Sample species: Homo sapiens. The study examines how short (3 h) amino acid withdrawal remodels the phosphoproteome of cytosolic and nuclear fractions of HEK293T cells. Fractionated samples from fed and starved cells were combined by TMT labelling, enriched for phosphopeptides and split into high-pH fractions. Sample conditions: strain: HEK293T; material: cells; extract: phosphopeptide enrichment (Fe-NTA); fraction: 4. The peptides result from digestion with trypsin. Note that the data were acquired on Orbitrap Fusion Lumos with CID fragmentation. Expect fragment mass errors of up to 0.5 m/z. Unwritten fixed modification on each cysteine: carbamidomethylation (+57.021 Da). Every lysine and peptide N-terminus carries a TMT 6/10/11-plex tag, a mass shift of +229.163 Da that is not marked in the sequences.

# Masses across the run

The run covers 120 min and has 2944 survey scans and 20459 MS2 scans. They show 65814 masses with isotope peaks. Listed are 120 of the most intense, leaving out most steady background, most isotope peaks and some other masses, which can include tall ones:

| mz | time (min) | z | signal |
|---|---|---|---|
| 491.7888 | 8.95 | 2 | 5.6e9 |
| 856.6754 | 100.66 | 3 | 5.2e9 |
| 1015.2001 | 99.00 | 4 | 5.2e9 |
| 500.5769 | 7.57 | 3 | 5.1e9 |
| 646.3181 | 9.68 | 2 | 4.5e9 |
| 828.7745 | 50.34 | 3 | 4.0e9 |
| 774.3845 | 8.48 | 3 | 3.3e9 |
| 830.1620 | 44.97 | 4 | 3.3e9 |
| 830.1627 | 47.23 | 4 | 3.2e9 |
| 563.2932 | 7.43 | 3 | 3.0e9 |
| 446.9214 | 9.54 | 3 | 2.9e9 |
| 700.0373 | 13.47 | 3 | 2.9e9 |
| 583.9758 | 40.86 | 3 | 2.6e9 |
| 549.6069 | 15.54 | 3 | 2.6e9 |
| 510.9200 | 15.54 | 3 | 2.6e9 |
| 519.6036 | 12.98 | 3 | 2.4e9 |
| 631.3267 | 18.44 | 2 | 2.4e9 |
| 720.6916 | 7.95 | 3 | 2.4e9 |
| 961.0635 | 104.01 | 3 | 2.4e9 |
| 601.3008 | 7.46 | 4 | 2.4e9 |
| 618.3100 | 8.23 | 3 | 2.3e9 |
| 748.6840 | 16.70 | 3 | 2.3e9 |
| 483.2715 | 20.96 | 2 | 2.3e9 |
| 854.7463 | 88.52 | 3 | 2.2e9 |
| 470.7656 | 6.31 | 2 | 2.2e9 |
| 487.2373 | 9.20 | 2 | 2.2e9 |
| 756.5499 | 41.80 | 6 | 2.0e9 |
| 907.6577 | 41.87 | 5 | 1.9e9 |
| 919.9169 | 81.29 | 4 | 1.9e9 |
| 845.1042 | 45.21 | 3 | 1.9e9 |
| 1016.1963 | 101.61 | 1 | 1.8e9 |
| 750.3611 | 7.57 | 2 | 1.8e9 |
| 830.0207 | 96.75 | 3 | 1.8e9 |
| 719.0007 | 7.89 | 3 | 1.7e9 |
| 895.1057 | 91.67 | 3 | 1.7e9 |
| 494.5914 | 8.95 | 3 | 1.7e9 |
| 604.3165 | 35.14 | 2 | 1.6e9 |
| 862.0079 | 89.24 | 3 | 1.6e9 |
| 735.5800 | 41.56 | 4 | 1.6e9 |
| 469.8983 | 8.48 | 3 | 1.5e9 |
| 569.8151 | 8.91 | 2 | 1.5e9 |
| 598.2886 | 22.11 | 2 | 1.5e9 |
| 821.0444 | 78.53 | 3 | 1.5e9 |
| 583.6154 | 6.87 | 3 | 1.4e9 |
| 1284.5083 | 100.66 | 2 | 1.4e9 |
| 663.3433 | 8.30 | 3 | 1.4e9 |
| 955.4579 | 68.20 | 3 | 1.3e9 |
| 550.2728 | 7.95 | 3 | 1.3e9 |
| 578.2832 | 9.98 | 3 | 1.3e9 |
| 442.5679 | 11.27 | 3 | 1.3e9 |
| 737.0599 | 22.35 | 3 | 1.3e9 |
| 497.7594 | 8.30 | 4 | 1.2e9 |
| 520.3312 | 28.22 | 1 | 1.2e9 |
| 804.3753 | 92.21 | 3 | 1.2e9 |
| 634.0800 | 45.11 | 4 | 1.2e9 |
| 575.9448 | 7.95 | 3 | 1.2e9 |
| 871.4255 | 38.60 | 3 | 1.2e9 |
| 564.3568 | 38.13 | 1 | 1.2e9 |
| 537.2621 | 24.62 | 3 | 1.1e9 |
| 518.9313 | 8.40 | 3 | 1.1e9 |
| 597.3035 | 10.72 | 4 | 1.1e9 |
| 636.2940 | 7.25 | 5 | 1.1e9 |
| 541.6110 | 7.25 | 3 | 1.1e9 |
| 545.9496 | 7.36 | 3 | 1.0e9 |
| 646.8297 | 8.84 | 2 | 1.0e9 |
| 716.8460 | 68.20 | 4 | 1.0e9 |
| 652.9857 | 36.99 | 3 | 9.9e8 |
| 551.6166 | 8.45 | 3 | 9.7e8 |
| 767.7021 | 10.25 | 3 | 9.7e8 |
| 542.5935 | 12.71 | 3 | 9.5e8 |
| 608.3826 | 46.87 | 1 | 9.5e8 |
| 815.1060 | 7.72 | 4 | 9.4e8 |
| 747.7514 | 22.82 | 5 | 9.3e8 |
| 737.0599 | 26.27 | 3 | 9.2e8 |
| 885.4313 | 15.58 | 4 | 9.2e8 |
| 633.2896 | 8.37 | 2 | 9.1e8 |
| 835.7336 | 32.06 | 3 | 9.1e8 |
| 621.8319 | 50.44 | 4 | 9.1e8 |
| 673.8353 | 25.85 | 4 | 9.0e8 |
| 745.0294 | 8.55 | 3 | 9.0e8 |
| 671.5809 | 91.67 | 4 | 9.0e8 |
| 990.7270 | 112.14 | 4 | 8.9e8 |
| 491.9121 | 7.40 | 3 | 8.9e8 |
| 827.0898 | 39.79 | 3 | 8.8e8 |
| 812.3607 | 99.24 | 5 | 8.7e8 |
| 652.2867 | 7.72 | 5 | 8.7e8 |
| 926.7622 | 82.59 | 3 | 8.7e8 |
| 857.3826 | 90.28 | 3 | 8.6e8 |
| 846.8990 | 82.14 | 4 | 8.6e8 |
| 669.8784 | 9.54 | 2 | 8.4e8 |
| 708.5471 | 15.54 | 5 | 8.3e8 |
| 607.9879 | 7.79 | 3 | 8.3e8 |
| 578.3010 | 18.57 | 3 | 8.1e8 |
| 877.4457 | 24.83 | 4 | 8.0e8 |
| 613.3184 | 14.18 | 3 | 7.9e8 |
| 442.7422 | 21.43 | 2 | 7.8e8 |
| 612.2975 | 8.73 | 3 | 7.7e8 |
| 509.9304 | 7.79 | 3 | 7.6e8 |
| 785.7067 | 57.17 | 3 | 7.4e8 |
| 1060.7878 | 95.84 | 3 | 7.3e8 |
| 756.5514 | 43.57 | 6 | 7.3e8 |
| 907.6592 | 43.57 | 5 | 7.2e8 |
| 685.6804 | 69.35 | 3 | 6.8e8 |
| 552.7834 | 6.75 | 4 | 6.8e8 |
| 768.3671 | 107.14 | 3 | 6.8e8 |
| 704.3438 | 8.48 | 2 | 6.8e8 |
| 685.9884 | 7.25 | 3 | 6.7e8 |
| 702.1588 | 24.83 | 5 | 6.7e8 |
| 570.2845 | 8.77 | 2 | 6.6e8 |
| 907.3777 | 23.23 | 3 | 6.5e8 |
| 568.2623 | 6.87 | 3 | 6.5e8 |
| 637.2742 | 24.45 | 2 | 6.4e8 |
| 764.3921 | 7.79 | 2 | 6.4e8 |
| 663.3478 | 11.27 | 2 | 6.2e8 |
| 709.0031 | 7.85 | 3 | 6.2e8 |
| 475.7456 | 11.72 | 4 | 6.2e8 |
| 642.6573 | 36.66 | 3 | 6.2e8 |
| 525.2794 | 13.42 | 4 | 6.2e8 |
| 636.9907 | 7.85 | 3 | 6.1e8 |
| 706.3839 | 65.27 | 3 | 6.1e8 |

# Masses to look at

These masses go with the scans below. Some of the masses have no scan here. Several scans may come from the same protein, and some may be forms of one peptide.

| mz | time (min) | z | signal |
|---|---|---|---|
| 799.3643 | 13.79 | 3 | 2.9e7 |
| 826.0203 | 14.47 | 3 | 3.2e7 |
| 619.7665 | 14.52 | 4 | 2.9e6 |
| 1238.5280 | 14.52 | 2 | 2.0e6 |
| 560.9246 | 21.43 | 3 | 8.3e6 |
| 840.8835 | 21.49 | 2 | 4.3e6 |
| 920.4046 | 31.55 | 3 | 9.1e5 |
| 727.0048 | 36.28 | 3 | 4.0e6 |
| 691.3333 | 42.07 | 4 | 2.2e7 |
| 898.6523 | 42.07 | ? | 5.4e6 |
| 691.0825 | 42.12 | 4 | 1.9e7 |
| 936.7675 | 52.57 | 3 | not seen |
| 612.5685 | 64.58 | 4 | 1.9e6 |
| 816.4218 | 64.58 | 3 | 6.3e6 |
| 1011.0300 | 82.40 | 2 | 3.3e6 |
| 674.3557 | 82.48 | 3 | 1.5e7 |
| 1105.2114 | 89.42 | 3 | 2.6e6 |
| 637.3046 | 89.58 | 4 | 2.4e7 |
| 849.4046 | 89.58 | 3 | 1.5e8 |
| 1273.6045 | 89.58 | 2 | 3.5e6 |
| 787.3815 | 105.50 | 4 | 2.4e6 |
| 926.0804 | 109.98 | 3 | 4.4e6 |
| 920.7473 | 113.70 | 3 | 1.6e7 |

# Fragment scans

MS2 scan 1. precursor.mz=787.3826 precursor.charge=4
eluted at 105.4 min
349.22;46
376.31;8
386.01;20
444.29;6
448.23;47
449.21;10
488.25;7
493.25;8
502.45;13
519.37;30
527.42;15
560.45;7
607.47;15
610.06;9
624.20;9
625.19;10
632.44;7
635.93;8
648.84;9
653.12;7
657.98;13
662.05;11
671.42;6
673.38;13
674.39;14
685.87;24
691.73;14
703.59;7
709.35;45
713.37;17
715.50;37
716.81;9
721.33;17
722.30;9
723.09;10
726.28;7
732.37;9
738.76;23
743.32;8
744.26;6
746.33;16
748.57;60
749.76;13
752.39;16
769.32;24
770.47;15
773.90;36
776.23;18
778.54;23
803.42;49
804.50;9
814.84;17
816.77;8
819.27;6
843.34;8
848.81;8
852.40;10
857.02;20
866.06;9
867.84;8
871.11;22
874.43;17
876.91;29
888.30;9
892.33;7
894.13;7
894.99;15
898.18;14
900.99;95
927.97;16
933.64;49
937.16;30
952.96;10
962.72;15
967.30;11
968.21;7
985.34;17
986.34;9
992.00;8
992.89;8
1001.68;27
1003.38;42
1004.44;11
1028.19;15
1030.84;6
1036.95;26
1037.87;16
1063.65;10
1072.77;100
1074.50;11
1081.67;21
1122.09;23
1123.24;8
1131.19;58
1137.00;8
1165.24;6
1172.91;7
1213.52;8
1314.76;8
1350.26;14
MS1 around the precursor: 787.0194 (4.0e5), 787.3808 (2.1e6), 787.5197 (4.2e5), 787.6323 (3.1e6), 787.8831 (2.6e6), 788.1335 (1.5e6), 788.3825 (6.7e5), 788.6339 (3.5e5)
Matched peaks: 349.22 = y3 +SSR, 448.23 = y4 +V, 519.37 = y5 +A, 632.44 = y6 +L, 746.33 = y7 +N, 803.42 = y8 +G, 874.43 = y9 +A, 1074.50 = y11 +AE, 673.38 = y14^2+ +AEA, 709.35 = y15^2+ +A, 625.19 = b3 +LDS[+79.9663], 819.27 = b5 +PP, 1213.52 = b9, 866.06 = b14^2+, 937.16 = b16^2+ +AA, 1001.68 = b17^2+ +E, 1036.95 = b18^2+ +A, 1137.00 = b20^2+ +AE, 1350.26 = b25^2+, 843.34 = y18-H2O^2+, 721.33 = b5-H3PO4, 892.33 = b15-H2O^2+, 852.40 = y18^2+ or b15-H3PO4^2+, 1003.38 = y10 or b7, 1063.65 = b19-H2O^2+ or y22-H2O^2+, 1072.77 = y22^2+ or b19^2+, 1314.76 = b24^2+ or b10, 449.21 = y4 isotope, 804.50 = y8 isotope
Candidate: LDS[+79.9663]PPPSPITEASEAAEAAEAGNLAVSSR
Assignment confidence: 0.80
Also possible: LDSPPPS[+79.9663]PITEASEAAEAAEAGNLAVSSR (prob. 0.15)
The peaks do not settle the modification site.
Source protein: 182 kDa tankyrase-1-binding protein (TNKS1BP1, Q9C0C2)

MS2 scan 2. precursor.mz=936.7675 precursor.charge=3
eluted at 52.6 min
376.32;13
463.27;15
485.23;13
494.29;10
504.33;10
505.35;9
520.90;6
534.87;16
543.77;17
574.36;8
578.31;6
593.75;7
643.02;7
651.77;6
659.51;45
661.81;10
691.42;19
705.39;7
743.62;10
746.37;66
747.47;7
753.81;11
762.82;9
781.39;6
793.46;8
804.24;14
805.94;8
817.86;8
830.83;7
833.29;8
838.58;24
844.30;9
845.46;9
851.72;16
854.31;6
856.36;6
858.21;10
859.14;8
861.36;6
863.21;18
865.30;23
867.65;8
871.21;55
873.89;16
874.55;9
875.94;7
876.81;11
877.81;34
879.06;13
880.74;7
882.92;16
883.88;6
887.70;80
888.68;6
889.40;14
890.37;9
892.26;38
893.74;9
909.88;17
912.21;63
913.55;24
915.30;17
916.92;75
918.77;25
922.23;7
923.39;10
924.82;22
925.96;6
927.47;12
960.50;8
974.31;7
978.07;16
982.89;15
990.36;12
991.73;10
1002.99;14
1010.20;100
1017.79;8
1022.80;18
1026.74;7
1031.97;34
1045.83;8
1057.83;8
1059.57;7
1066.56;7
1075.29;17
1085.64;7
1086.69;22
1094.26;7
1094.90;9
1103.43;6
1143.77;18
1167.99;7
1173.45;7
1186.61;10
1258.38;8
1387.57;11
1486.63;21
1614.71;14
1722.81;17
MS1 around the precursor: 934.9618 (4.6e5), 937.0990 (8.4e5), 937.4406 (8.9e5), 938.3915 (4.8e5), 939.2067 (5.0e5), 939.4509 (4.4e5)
Matched peaks: 376.32 = y1 +K, 463.27 = y2 +S, 659.51 = y4 +PV, 845.46 = y6 +VS, 960.50 = y7 +D, 661.81 = y10^2+ +QSM[+15.9949], 861.36 = b6, 1258.38 = b9 +S[+79.9663]TE, 1387.57 = b10 +E, 1486.63 = b11 +V, 1614.71 = b12 +Q, 851.72 = b13^2+ +S, 924.82 = b14^2+ +M[+15.9949], 1173.45 = b19^2+, 844.30 = b6-NH3, 875.94 = b14-H3PO4^2+, 1026.74 = b17-H3PO4^2+, 1066.56 = b17-H2O^2+, 1167.99 = b20-H3PO4^2+, 746.37 = y5 or b5, 1031.97 = y16^2+ or b16^2+, 1075.29 = b18-H3PO4^2+ or b17^2+
Candidate: SNSLDDS[+79.9663]TEEVQSM[+15.9949]DVSPVSK
Assignment confidence: 0.40
Also possible: SNS[+79.9663]LDDSTEEVQSM[+15.9949]DVSPVSK (prob. 0.30); SNSLDDST[+79.9663]EEVQSM[+15.9949]DVSPVSK (prob. 0.20); S[+79.9663]NSLDDSTEEVQSM[+15.9949]DVSPVSK (prob. 0.05)
The peaks do not settle the modification site.
Source protein: MAP7 domain-containing protein 2 (MAP7D2, Q96T17)

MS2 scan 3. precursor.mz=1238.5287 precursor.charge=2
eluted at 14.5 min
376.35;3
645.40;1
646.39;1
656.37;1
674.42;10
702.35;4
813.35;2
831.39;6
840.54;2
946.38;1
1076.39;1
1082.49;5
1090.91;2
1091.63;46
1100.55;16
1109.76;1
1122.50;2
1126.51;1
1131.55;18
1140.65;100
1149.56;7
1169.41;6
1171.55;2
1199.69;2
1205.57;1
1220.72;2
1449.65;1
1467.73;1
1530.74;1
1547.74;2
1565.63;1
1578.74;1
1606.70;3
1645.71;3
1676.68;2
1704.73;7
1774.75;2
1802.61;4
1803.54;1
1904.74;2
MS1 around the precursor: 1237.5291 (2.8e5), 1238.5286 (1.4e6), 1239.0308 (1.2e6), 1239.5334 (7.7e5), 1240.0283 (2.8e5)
Matched peaks: 376.35 = y1 +K, 645.40 = y4 +PGD, 702.35 = y5 +G, 831.39 = y6 +E, 1802.61 = y13, 674.42 = b2 +SK, 1645.71 = b9, 1774.75 = b10 +E, 813.35 = y6-H2O, 1704.73 = y13-H3PO4, 840.54 = b4-H3PO4, 1547.74 = b9-H3PO4, 1676.68 = b10-H3PO4, 1803.54 = y13 isotope
Candidate: SKPS[+79.9663]S[+79.9663]S[+79.9663]EEDEGPGDK
Assignment confidence: 0.90
Source protein: DNA repair protein complementing XP-C cells (XPC, Q01831)

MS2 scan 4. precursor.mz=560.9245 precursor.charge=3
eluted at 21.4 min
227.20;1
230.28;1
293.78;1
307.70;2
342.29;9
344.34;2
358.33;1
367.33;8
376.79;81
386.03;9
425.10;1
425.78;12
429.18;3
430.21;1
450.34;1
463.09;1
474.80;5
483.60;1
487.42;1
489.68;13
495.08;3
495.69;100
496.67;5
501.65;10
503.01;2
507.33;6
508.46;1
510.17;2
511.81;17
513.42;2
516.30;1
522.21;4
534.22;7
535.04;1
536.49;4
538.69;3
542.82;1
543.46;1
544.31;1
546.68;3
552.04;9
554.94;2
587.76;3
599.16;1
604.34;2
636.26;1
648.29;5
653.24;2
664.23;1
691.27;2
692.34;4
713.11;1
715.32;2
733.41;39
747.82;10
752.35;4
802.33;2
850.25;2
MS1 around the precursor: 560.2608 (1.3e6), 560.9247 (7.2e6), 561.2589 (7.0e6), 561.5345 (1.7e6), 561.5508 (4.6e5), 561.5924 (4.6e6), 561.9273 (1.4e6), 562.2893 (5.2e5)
Matched peaks: 507.33 = y2 +MK, 733.41 = y4 +PE, 367.33 = y4^2+, 534.22 = y6^2+ +S[+79.9663]S[+79.9663], 648.29 = y8^2+ +PM, 386.03 = b1 +R, 307.70 = b3^2+ +PM, 587.76 = b7^2+, 653.24 = b8^2+ +M, 342.29 = b4-H3PO4^2+, 850.25 = b5-H3PO4, 425.78 = b5-H3PO4^2+, 538.69 = b7-H3PO4^2+, 508.46 = y2 isotope
Candidate: RPMS[+79.9663]S[+79.9663]PEMK
Assignment confidence: 0.99
Source protein: Host cell factor 1 (HCFC1, P51610)

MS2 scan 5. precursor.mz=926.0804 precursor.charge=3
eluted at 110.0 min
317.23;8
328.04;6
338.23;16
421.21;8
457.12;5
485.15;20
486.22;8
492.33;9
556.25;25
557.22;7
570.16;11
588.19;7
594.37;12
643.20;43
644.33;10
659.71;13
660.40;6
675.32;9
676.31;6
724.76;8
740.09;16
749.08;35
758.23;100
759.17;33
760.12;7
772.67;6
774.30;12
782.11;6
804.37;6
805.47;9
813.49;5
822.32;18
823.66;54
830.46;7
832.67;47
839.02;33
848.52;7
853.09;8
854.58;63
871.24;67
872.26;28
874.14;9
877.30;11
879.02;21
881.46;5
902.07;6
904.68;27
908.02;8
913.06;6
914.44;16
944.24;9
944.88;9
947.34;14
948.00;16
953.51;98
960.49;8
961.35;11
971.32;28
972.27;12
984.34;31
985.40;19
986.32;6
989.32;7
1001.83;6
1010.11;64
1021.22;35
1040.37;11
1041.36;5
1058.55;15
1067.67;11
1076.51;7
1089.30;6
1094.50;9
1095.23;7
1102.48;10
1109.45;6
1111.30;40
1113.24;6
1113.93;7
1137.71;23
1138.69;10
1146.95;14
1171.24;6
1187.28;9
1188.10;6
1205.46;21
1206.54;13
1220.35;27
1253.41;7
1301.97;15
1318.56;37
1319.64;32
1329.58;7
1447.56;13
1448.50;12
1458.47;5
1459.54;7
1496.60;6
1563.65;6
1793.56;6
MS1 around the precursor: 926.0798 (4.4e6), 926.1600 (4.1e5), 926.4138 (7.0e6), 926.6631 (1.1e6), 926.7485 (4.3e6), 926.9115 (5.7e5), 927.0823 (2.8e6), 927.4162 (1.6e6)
Matched peaks: 338.23 = y2 +YR, 485.15 = y3 +M[+15.9949], 556.25 = y4 +A, 643.20 = y5 +S, 758.23 = y6 +D, 871.24 = y7 +L, 984.34 = y8 +I, 1329.58 = y11 +DTE, 1458.47 = y12 +E, 317.23 = b1 +S, 971.32 = b6, 1205.46 = b8 +SF, 1318.56 = b9 +I, 659.71 = b9^2+, 1447.56 = b10 +E, 724.76 = b10^2+, 832.67 = b12^2+ +DT, 953.51 = b14^2+ +EI, 1010.11 = b15^2+ +L, 1067.67 = b16^2+ +D, 1111.30 = b17^2+ +S, 1146.95 = b18^2+ +A, 1301.97 = b20^2+ +M[+15.9949]Y, 960.49 = b7-H3PO4, 1040.37 = b7-H2O, 675.32 = b10-H3PO4^2+, 772.67 = b11-H2O^2+, 904.68 = b14-H3PO4^2+, 961.35 = b15-H3PO4^2+, 1137.71 = b18-H2O^2+, 1171.24 = b19-H3PO4^2+, 1058.55 = b16-H2O^2+ or b7, 486.22 = y3 isotope, 644.33 = y5 isotope, 759.17 = y6 isotope, 872.26 = y7 isotope, 972.27 = b6 isotope, 985.40 = y8 isotope, 1206.54 = b8 isotope, 1319.64 = b9 isotope, 1448.50 = b10 isotope
Candidate: SPS[+79.9663]QDFSFIEDTEILDSAM[+15.9949]YR
Assignment confidence: 0.70
Also possible: S[+79.9663]PSQDFSFIEDTEILDSAM[+15.9949]YR (prob. 0.30)
The peaks do not settle the modification site.
Source protein: 182 kDa tankyrase-1-binding protein (TNKS1BP1, Q9C0C2)

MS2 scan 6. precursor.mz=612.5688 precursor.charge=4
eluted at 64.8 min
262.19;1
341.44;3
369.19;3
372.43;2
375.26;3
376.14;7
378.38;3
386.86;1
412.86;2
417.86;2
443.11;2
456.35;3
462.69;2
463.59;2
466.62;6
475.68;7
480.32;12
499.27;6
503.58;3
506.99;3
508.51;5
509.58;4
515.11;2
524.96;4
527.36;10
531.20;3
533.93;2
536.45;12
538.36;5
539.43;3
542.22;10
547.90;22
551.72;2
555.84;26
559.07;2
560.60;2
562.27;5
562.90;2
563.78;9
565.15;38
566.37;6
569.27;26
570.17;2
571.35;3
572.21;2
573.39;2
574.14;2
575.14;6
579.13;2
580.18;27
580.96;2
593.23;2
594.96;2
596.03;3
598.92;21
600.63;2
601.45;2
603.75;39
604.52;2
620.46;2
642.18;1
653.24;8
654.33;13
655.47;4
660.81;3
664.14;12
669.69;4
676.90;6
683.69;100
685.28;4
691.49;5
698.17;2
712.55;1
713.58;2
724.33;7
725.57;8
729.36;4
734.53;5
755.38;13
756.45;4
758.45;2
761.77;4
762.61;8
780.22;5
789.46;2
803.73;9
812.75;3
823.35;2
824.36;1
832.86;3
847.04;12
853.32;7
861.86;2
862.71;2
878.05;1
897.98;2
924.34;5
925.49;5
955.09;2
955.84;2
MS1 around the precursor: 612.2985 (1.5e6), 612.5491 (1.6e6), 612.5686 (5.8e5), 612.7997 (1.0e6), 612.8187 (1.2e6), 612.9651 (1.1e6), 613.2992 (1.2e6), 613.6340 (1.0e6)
Matched peaks: 376.14 = y1 +K, 555.84 = y8^2+, 847.04 = y13^2+, 565.15 = y13^3+, 598.92 = y14^3+ +T, 456.35 = b2 +EP, 654.33 = b4 +VV, 755.38 = b5 +T, 527.36 = a3 or y7^2+, 655.47 = b4 isotope, 756.45 = b5 isotope
Candidate: EPVVTPQDLEGPGRAES[+79.9663]K
Assignment confidence: 0.99
Source protein: Microtubule-associated protein 1S (MAP1S, Q66K74)

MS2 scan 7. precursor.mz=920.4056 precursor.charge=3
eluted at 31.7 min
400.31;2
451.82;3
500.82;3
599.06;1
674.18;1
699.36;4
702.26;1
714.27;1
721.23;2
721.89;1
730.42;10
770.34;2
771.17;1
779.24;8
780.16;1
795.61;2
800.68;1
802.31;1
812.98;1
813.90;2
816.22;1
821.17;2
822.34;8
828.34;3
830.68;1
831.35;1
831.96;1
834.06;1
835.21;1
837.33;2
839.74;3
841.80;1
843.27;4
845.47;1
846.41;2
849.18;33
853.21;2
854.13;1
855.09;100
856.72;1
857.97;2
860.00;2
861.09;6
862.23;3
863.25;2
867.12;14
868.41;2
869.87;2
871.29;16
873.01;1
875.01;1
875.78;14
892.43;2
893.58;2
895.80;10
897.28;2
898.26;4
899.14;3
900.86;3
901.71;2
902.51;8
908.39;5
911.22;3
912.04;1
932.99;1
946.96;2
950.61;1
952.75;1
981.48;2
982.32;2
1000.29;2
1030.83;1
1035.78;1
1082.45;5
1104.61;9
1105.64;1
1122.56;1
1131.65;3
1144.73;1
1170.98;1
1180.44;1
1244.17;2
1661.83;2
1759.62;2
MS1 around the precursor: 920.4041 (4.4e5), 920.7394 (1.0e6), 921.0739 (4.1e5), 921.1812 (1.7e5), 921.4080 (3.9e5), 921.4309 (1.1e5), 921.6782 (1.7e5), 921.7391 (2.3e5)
Matched peaks: 1000.29 = y8, 500.82 = y8^2+, 779.24 = y14^2+, 946.96 = y17^2+ +PAS[+79.9663], 400.31 = b2 +AV, 699.36 = b5 +PMA, 902.51 = y8-H3PO4, 451.82 = y8-H3PO4^2+, 730.42 = y14-H3PO4^2+, 770.34 = y14-H2O^2+, 849.18 = y16-H3PO4^2+, 1104.61 = b10-H3PO4, 1661.83 = b16-H3PO4, 871.29 = b16-H2O^2+, 1244.17 = b23-H3PO4^2+, 1105.64 = b10-H3PO4 isotope
Candidate: AVPMAPAPAS[+79.9663]PGSSNDSSARS[+79.9663]QER
Assignment confidence: 0.40
Also possible: AVPMAPAPAS[+79.9663]PGSSNDSS[+79.9663]ARSQER (prob. 0.15); AVPMAPAPASPGSS[+79.9663]NDSSARS[+79.9663]QER (prob. 0.15); AVPMAPAPAS[+79.9663]PGSSNDS[+79.9663]SARSQER (prob. 0.10)
The peaks do not settle the modification site.
Source protein: Microtubule-associated protein 1S (MAP1S, Q66K74), if the peptide is right

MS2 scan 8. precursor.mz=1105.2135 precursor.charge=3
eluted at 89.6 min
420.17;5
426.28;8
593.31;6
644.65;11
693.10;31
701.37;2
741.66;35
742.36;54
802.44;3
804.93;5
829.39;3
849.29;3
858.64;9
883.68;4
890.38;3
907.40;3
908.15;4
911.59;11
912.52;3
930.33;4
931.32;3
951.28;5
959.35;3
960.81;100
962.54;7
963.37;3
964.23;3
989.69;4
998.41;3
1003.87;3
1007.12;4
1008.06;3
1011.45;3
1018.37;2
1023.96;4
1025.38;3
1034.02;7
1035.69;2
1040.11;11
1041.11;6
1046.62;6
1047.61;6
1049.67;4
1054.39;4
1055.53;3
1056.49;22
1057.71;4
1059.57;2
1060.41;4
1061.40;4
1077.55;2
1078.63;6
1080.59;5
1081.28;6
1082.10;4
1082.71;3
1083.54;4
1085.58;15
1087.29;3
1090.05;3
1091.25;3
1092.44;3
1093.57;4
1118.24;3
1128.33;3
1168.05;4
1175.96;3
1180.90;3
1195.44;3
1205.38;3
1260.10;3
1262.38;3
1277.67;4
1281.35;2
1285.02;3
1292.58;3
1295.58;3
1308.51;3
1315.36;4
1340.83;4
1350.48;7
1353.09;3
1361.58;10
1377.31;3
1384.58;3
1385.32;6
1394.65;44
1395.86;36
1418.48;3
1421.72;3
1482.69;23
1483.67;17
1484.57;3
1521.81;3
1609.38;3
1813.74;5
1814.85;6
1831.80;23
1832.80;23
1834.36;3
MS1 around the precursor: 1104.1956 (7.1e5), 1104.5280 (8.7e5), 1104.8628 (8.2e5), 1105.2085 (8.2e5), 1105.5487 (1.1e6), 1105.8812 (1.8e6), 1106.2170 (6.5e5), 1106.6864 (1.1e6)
Matched peaks: 426.28 = y4, 593.31 = y5 +S[+79.9663], 1482.69 = y13, 741.66 = y13^2+, 960.81 = y18^2+, 701.37 = b5, 802.44 = b6 +T, 1295.58 = b10, 1394.65 = b11 +V, 1831.80 = b16, 1361.58 = b24^2+, 1093.57 = y10-H3PO4, 1384.58 = y13-H3PO4, 911.59 = y18-H3PO4^2+, 1277.67 = b10-H2O, 1077.55 = b20-H3PO4^2+, 644.65 = y12-H3PO4^2+ or y11^2+, 693.10 = y13-H3PO4^2+ or y12^2+, 1483.67 = y13 isotope, 1832.80 = b16 isotope
Candidate: AVTTVTQS[+79.9663]TPVPGPSVPPPEELQVS[+79.9663]PGPR
Assignment confidence: 0.50
Also possible: AVTTVTQST[+79.9663]PVPGPSVPPPEELQVS[+79.9663]PGPR (prob. 0.45)
The peaks do not settle the modification site.
Source protein: Host cell factor 1 (HCFC1, P51610)

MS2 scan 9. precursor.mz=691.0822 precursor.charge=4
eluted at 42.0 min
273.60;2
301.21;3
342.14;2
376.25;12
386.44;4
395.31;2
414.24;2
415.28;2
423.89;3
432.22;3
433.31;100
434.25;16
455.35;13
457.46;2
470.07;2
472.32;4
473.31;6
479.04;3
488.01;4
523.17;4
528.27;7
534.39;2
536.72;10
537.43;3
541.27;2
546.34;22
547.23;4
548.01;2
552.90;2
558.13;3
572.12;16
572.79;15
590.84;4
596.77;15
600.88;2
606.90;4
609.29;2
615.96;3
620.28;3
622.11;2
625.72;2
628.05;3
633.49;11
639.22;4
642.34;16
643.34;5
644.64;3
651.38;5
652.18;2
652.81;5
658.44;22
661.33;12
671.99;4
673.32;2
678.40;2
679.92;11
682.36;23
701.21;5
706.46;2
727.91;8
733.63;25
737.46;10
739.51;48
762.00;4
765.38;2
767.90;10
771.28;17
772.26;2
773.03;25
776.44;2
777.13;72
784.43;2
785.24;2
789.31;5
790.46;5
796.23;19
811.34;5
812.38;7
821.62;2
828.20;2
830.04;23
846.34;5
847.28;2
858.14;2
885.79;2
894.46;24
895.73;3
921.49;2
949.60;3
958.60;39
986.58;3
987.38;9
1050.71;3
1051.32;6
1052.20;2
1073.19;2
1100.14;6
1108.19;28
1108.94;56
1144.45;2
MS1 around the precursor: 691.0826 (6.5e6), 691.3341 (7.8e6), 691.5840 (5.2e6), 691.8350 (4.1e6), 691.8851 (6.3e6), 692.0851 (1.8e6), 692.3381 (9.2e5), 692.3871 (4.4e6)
Matched peaks: 376.25 = y1 +K, 433.31 = y2 +G, 546.34 = y3 +L, 661.33 = y4 +D, 789.31 = y5 +Q, 846.34 = y6 +G, 536.72 = b7^2+, 572.12 = b8^2+ +A, 679.92 = b10^2+ +SQ, 737.46 = b11^2+ +D, 773.03 = b12^2+ +A, 830.04 = b13^2+ +N, 894.46 = b14^2+ +E, 958.60 = b15^2+ +Q, 987.38 = b16^2+ +G, 1108.94 = b18^2+ +QD, 812.38 = b6-NH3, 473.31 = a2, 434.25 = y2 isotope, 547.23 = y3 isotope, 847.28 = y6 isotope
Candidate: RDSLGAY[+79.9663]ASQDANEQGQDLGK
Assignment confidence: 0.65
Also possible: RDS[+79.9663]LGAYASQDANEQGQDLGK (prob. 0.30)
The peaks do not settle the modification site.
Source protein: 182 kDa tankyrase-1-binding protein (TNKS1BP1, Q9C0C2)

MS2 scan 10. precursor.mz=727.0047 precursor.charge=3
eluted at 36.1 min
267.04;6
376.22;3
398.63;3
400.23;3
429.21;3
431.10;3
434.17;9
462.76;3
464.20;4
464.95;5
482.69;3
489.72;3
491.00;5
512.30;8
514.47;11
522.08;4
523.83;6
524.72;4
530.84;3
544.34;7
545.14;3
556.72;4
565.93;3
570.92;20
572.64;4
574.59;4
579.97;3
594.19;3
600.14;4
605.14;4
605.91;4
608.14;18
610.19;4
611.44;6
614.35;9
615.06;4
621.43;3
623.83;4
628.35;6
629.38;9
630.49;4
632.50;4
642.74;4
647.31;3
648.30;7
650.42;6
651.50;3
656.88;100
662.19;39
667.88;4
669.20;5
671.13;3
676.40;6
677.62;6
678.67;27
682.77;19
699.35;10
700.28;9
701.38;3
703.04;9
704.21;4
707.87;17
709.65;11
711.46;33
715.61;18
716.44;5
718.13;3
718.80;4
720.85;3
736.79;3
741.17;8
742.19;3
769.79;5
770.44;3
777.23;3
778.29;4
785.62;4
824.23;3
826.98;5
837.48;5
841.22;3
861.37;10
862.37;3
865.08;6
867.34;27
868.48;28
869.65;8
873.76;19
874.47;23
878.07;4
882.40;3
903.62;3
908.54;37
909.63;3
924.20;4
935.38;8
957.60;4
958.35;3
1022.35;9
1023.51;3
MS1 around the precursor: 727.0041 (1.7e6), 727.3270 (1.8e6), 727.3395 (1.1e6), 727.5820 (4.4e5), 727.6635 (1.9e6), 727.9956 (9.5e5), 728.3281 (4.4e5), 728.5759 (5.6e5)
Matched peaks: 656.88 = y13^2+, 741.17 = y15^2+ +PA, 400.23 = b2 +AV, 628.35 = b4 +PM, 699.35 = b5 +A, 867.34 = b7 +PA, 682.77 = b13^2+, 608.14 = y12^2+ or y13-H3PO4^2+
Candidate: AVPMAPAPASPGSSNDS[+79.9663]SAR
Assignment confidence: 0.30
Also possible: AVPMAPAPAS[+79.9663]PGSSNDSSAR (prob. 0.30); AVPMAPAPASPGSSNDSS[+79.9663]AR (prob. 0.20); AVPMAPAPASPGSS[+79.9663]NDSSAR (prob. 0.10)
The peaks do not settle the modification site.
Source protein: Microtubule-associated protein 1S (MAP1S, Q66K74)

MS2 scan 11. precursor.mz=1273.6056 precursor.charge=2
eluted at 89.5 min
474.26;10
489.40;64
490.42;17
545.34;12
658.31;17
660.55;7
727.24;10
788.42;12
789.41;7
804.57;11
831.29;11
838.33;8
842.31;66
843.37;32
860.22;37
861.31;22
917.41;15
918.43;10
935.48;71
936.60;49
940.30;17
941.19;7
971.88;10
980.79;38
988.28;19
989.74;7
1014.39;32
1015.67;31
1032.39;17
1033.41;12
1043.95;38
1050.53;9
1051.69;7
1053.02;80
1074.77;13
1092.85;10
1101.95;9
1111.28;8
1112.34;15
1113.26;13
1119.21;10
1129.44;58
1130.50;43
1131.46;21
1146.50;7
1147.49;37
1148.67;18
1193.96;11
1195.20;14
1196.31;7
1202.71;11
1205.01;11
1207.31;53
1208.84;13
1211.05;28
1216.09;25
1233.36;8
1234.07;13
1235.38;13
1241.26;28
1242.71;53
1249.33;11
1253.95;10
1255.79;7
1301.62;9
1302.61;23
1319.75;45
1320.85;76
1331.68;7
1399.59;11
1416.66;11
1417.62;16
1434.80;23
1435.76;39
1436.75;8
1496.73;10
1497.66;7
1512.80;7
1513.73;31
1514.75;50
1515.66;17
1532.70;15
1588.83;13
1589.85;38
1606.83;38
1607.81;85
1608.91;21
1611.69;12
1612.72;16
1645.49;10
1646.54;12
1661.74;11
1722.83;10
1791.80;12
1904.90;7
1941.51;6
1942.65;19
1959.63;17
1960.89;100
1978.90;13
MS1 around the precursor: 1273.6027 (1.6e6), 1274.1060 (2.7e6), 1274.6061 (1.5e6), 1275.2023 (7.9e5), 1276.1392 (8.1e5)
Matched peaks: 489.40 = y2 +LK, 788.42 = y5 +PSD, 935.48 = y6 +F, 1050.53 = y7 +D, 1319.75 = y9 +LR, 660.55 = y9^2+, 1434.80 = y10 +D, 1606.83 = y12 +GD, 474.26 = b2 +DE, 545.34 = b3 +A, 658.31 = b4 +L, 940.30 = b6 +S[+79.9663]D, 1112.34 = b8 +GD, 1496.73 = b11 +DLR, 1611.69 = b12 +D, 1942.65 = b15 +FPS, 1532.70 = y11-NH3, 1588.83 = y12-H2O, 727.24 = b5-H3PO4, 842.31 = b6-H3PO4, 1014.39 = b8-H3PO4, 1129.44 = b9-H3PO4, 1242.71 = b10-H3PO4, 1513.73 = b12-H3PO4, 980.79 = b16-H3PO4^2+, 490.42 = y2 isotope, 789.41 = y5 isotope, 843.37 = b6-H3PO4 isotope, 936.60 = y6 isotope, 941.19 = b6 isotope, 1051.69 = y7 isotope, 1113.26 = b8 isotope, 1130.50 = b9-H3PO4 isotope, 1497.66 = b11 isotope
Candidate: DEALS[+79.9663]DGDDLRDFPSDLK
Assignment confidence: 0.99
Source protein: DNA repair protein complementing XP-C cells (XPC, Q01831)

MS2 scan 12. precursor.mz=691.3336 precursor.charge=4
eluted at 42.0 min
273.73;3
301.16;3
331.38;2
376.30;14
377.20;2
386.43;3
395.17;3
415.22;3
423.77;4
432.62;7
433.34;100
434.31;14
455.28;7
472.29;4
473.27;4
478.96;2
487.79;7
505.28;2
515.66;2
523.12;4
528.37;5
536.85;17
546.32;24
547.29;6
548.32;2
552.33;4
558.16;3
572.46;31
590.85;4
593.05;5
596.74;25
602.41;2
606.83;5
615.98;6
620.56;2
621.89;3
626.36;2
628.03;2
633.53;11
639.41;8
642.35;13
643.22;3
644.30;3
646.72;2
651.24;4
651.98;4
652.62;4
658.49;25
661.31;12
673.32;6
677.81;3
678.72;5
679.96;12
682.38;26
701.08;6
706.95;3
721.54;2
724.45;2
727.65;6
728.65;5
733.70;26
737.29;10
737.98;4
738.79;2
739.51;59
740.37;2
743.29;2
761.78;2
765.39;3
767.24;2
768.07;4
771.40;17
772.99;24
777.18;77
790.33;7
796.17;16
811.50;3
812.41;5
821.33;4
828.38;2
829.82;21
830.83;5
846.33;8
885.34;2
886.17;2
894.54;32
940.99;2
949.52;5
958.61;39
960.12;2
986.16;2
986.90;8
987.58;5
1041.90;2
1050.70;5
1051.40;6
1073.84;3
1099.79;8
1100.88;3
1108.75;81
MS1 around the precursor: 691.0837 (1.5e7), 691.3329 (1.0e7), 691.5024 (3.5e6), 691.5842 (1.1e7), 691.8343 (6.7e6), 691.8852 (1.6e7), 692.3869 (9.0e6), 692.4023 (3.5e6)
Matched peaks: 376.30 = y1 +K, 433.34 = y2 +G, 546.32 = y3 +L, 661.31 = y4 +D, 536.85 = b7^2+, 572.46 = b8^2+ +A, 679.96 = b10^2+ +SQ, 737.29 = b11^2+ +D, 772.99 = b12^2+ +A, 829.82 = b13^2+ +N, 894.54 = b14^2+ +E, 958.61 = b15^2+ +Q, 986.90 = b16^2+ +G, 1108.75 = b18^2+ +QD, 771.40 = y5-H2O, 811.50 = b6-H3PO4, 473.27 = a2, 377.20 = y1 isotope, 434.31 = y2 isotope, 547.29 = y3 isotope
Candidate: RDS[+79.9663]LGAYASQDANEQGQDLGK isolated at M+1
Assignment confidence: 0.50
Also possible: RDSLGAY[+79.9663]ASQDANEQGQDLGK isolated at M+1 (prob. 0.45)
The peaks do not settle the modification site.
Source protein: 182 kDa tankyrase-1-binding protein (TNKS1BP1, Q9C0C2)

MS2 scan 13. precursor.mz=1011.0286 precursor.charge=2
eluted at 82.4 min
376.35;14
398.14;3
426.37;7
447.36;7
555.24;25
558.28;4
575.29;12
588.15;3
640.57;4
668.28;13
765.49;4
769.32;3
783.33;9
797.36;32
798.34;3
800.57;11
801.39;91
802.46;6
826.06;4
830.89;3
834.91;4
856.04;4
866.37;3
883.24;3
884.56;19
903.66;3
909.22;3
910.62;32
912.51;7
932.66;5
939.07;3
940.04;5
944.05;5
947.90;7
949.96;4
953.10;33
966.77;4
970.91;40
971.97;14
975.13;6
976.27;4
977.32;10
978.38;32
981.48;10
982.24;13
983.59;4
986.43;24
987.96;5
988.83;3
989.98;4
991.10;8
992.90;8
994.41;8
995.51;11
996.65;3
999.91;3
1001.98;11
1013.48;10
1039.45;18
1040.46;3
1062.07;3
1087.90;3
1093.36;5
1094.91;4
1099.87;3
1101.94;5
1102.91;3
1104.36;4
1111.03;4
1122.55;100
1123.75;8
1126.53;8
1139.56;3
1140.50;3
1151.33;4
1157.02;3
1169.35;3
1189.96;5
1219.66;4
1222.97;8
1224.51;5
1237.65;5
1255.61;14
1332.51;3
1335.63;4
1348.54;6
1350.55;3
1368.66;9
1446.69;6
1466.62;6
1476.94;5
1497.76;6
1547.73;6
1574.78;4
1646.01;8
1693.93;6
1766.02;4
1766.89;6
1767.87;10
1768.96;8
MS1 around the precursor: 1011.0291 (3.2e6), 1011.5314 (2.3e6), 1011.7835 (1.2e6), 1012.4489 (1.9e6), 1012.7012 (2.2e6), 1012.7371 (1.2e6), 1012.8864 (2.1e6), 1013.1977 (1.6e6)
Matched peaks: 376.35 = y1 +K, 447.36 = y2 +A, 575.29 = y3 +Q, 801.39 = y5 +PE, 982.24 = y6 +T[+79.9663], 1224.51 = y8 +IE, 1466.62 = y10 +IE, 426.37 = b2 +PV, 555.24 = b3 +E, 668.28 = b4 +I, 797.36 = b5 +E, 910.62 = b6 +I, 1039.45 = b7 +E, 1446.69 = b10 +T[+79.9663]PE, 1574.78 = b11 +Q, 558.28 = y3-NH3, 783.33 = y5-H2O, 884.56 = y6-H3PO4, 1013.48 = y7-H3PO4, 1093.36 = y7-H2O, 1126.53 = y8-H3PO4, 1255.61 = y9-H3PO4, 1335.63 = y9-H2O, 1368.66 = y10-H3PO4, 1497.76 = y11-H3PO4, 1122.55 = b8-H3PO4, 1219.66 = b9-H3PO4, 1348.54 = b10-H3PO4, 1547.73 = b12-H3PO4, 398.14 = a2, 769.32 = a5, 1001.98 = parent-H2O^2+, 802.46 = y5 isotope, 1040.46 = b7 isotope
Candidate: PVEIEIET[+79.9663]PEQAK
Assignment confidence: 0.99
Source protein: DNA repair protein complementing XP-C cells (XPC, Q01831)

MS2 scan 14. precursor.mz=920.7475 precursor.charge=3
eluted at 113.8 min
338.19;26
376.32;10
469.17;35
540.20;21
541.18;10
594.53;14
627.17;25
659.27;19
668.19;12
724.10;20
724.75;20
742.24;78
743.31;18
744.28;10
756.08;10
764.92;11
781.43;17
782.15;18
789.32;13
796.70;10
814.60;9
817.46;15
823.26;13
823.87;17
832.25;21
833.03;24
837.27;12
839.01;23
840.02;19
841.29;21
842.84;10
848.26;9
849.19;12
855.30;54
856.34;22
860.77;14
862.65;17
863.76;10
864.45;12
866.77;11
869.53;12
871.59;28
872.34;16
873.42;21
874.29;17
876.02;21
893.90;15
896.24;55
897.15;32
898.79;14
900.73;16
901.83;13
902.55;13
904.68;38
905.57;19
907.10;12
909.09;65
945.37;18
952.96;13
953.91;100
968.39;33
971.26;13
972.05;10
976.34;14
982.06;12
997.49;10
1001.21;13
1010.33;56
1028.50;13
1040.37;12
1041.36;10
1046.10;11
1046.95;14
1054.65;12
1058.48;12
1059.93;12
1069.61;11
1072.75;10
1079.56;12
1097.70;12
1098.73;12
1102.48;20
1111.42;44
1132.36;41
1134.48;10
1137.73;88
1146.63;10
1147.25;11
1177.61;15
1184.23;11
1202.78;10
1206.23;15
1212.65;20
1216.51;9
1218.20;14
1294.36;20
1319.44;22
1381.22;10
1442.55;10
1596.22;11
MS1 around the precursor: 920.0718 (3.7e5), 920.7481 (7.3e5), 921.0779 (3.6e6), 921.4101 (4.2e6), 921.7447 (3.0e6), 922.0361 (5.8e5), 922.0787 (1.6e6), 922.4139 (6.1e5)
Matched peaks: 338.19 = y2 +YR, 469.17 = y3 +M, 540.20 = y4 +A, 627.17 = y5 +S, 742.24 = y6 +D, 855.30 = y7 +L, 968.39 = y8 +I, 1442.55 = y12, 1134.48 = y19^2+, 971.26 = b6, 724.75 = b10^2+, 832.25 = b12^2+ +DT, 953.91 = b14^2+ +EI, 1010.33 = b15^2+ +L, 1111.42 = b17^2+ +DS, 1146.63 = b18^2+ +A, 873.42 = b6-H3PO4, 1040.37 = b7-H2O, 904.68 = b14-H3PO4^2+, 1097.70 = b18-H3PO4^2+, 1137.73 = b18-H2O^2+, 1058.48 = b7 or b16-H2O^2+, 541.18 = y4 isotope, 743.31 = y6 isotope, 856.34 = y7 isotope
Candidate: S[+79.9663]PSQDFSFIEDTEILDSAMYR
Assignment confidence: 0.60
Also possible: SPS[+79.9663]QDFSFIEDTEILDSAMYR (prob. 0.35); SPSQDFS[+79.9663]FIEDTEILDSAMYR (prob. 0.05)
The peaks do not settle the modification site.
Source protein: 182 kDa tankyrase-1-binding protein (TNKS1BP1, Q9C0C2)

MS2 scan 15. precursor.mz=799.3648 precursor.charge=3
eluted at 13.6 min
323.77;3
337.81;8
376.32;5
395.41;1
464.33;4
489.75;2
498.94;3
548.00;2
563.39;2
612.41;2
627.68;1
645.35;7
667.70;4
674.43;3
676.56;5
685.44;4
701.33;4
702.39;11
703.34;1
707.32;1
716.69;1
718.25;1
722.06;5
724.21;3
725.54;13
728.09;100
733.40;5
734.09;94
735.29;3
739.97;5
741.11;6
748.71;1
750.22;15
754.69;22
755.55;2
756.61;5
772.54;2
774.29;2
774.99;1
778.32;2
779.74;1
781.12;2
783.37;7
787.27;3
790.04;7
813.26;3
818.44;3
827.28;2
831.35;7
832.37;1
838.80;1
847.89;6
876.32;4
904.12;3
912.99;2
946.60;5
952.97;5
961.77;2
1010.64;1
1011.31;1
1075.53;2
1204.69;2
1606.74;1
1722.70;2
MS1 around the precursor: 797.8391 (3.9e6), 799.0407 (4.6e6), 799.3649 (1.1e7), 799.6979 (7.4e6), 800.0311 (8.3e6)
Matched peaks: 376.32 = y1 +K, 645.35 = y4 +PGD, 702.39 = y5 +G, 831.35 = y6 +E, 946.60 = y7 +D, 1075.53 = y8 +E, 1204.69 = y9 +E, 1722.70 = y13, 674.43 = b2 +SK, 337.81 = b2^2+, 725.54 = b8^2+, 783.37 = b9^2+ +D, 847.89 = b10^2+ +E, 685.44 = y5-NH3, 464.33 = b5-H3PO4^2+, 612.41 = b7-H3PO4^2+, 734.09 = b9-H3PO4^2+, 827.28 = b11-H3PO4^2+, 703.34 = y5 isotope, 832.37 = y6 isotope
Candidate: SKPSS[+79.9663]S[+79.9663]EEDEGPGDK
Assignment confidence: 0.40
Also possible: SKPS[+79.9663]SS[+79.9663]EEDEGPGDK (prob. 0.40); SKPS[+79.9663]S[+79.9663]SEEDEGPGDK (prob. 0.10); S[+79.9663]KPSSS[+79.9663]EEDEGPGDK (prob. 0.05)
The peaks do not settle the modification site.
Source protein: DNA repair protein complementing XP-C cells (XPC, Q01831)

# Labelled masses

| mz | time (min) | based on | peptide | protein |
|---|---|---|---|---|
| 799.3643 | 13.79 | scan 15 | SKPSS[+79.9663]S[+79.9663]EEDEGPGDK (site uncertain) | XPC |
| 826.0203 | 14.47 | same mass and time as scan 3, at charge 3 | SKPS[+79.9663]S[+79.9663]S[+79.9663]EEDEGPGDK | XPC |
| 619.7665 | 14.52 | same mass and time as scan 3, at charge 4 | SKPS[+79.9663]S[+79.9663]S[+79.9663]EEDEGPGDK | XPC |
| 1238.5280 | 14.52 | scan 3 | SKPS[+79.9663]S[+79.9663]S[+79.9663]EEDEGPGDK | XPC |
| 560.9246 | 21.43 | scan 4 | RPMS[+79.9663]S[+79.9663]PEMK | HCFC1 |
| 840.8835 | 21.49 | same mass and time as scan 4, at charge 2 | RPMS[+79.9663]S[+79.9663]PEMK | HCFC1 |
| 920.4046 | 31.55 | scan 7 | AVPMAPAPAS[+79.9663]PGSSNDSSARS[+79.9663]QER (only a guess) | MAP1S, if the peptide is right |
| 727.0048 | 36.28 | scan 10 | AVPMAPAPASPGSSNDS[+79.9663]SAR (site uncertain) | MAP1S |
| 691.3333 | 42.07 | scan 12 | RDS[+79.9663]LGAYASQDANEQGQDLGK isolated at M+1 (site uncertain) | TNKS1BP1 |
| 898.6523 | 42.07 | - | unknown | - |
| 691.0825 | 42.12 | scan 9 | RDSLGAY[+79.9663]ASQDANEQGQDLGK (site uncertain) | TNKS1BP1 |
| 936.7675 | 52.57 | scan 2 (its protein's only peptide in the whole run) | SNSLDDS[+79.9663]TEEVQSM[+15.9949]DVSPVSK (site uncertain) | MAP7D2 (rests on one peptide) |
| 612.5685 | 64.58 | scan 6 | EPVVTPQDLEGPGRAES[+79.9663]K | MAP1S |
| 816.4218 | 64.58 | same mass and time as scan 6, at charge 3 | EPVVTPQDLEGPGRAES[+79.9663]K | MAP1S |
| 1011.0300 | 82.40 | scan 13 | PVEIEIET[+79.9663]PEQAK | XPC |
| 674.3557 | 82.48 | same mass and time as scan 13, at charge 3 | PVEIEIET[+79.9663]PEQAK | XPC |
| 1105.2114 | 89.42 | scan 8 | AVTTVTQS[+79.9663]TPVPGPSVPPPEELQVS[+79.9663]PGPR (site uncertain) | HCFC1 |
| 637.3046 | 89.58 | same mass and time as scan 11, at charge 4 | DEALS[+79.9663]DGDDLRDFPSDLK | XPC |
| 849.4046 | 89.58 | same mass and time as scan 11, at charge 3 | DEALS[+79.9663]DGDDLRDFPSDLK | XPC |
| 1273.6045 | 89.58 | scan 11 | DEALS[+79.9663]DGDDLRDFPSDLK | XPC |
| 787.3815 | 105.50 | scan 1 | LDS[+79.9663]PPPSPITEASEAAEAAEAGNLAVSSR (site uncertain) | TNKS1BP1 |
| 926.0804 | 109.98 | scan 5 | SPS[+79.9663]QDFSFIEDTEILDSAM[+15.9949]YR (site uncertain) | TNKS1BP1 |
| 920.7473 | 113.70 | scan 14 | S[+79.9663]PSQDFSFIEDTEILDSAMYR (site uncertain) | TNKS1BP1 |

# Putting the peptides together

- Scans 1, 5, 9, 12 and 14: 3 peptides of 182 kDa tankyrase-1-binding protein (TNKS1BP1, Q9C0C2). These scans cover residues 492-520, 891-911 and 1552-1572 of its 1729 residues.
- Scans 3, 11, 13 and 15: 3 peptides of DNA repair protein complementing XP-C cells (XPC, Q01831). These scans cover residues 90-107, 162-174 and 394-408 of its 940 residues.
- Scans 4 and 8: 2 peptides of Host cell factor 1 (HCFC1, P51610). These scans cover residues 1483-1511 and 2016-2024 of its 2035 residues.
- Scans 6 and 10: 2 peptides of Microtubule-associated protein 1S (MAP1S, Q66K74). These scans cover residues 456-473 and 750-769 of its 1059 residues. Scan 7 may belong here too.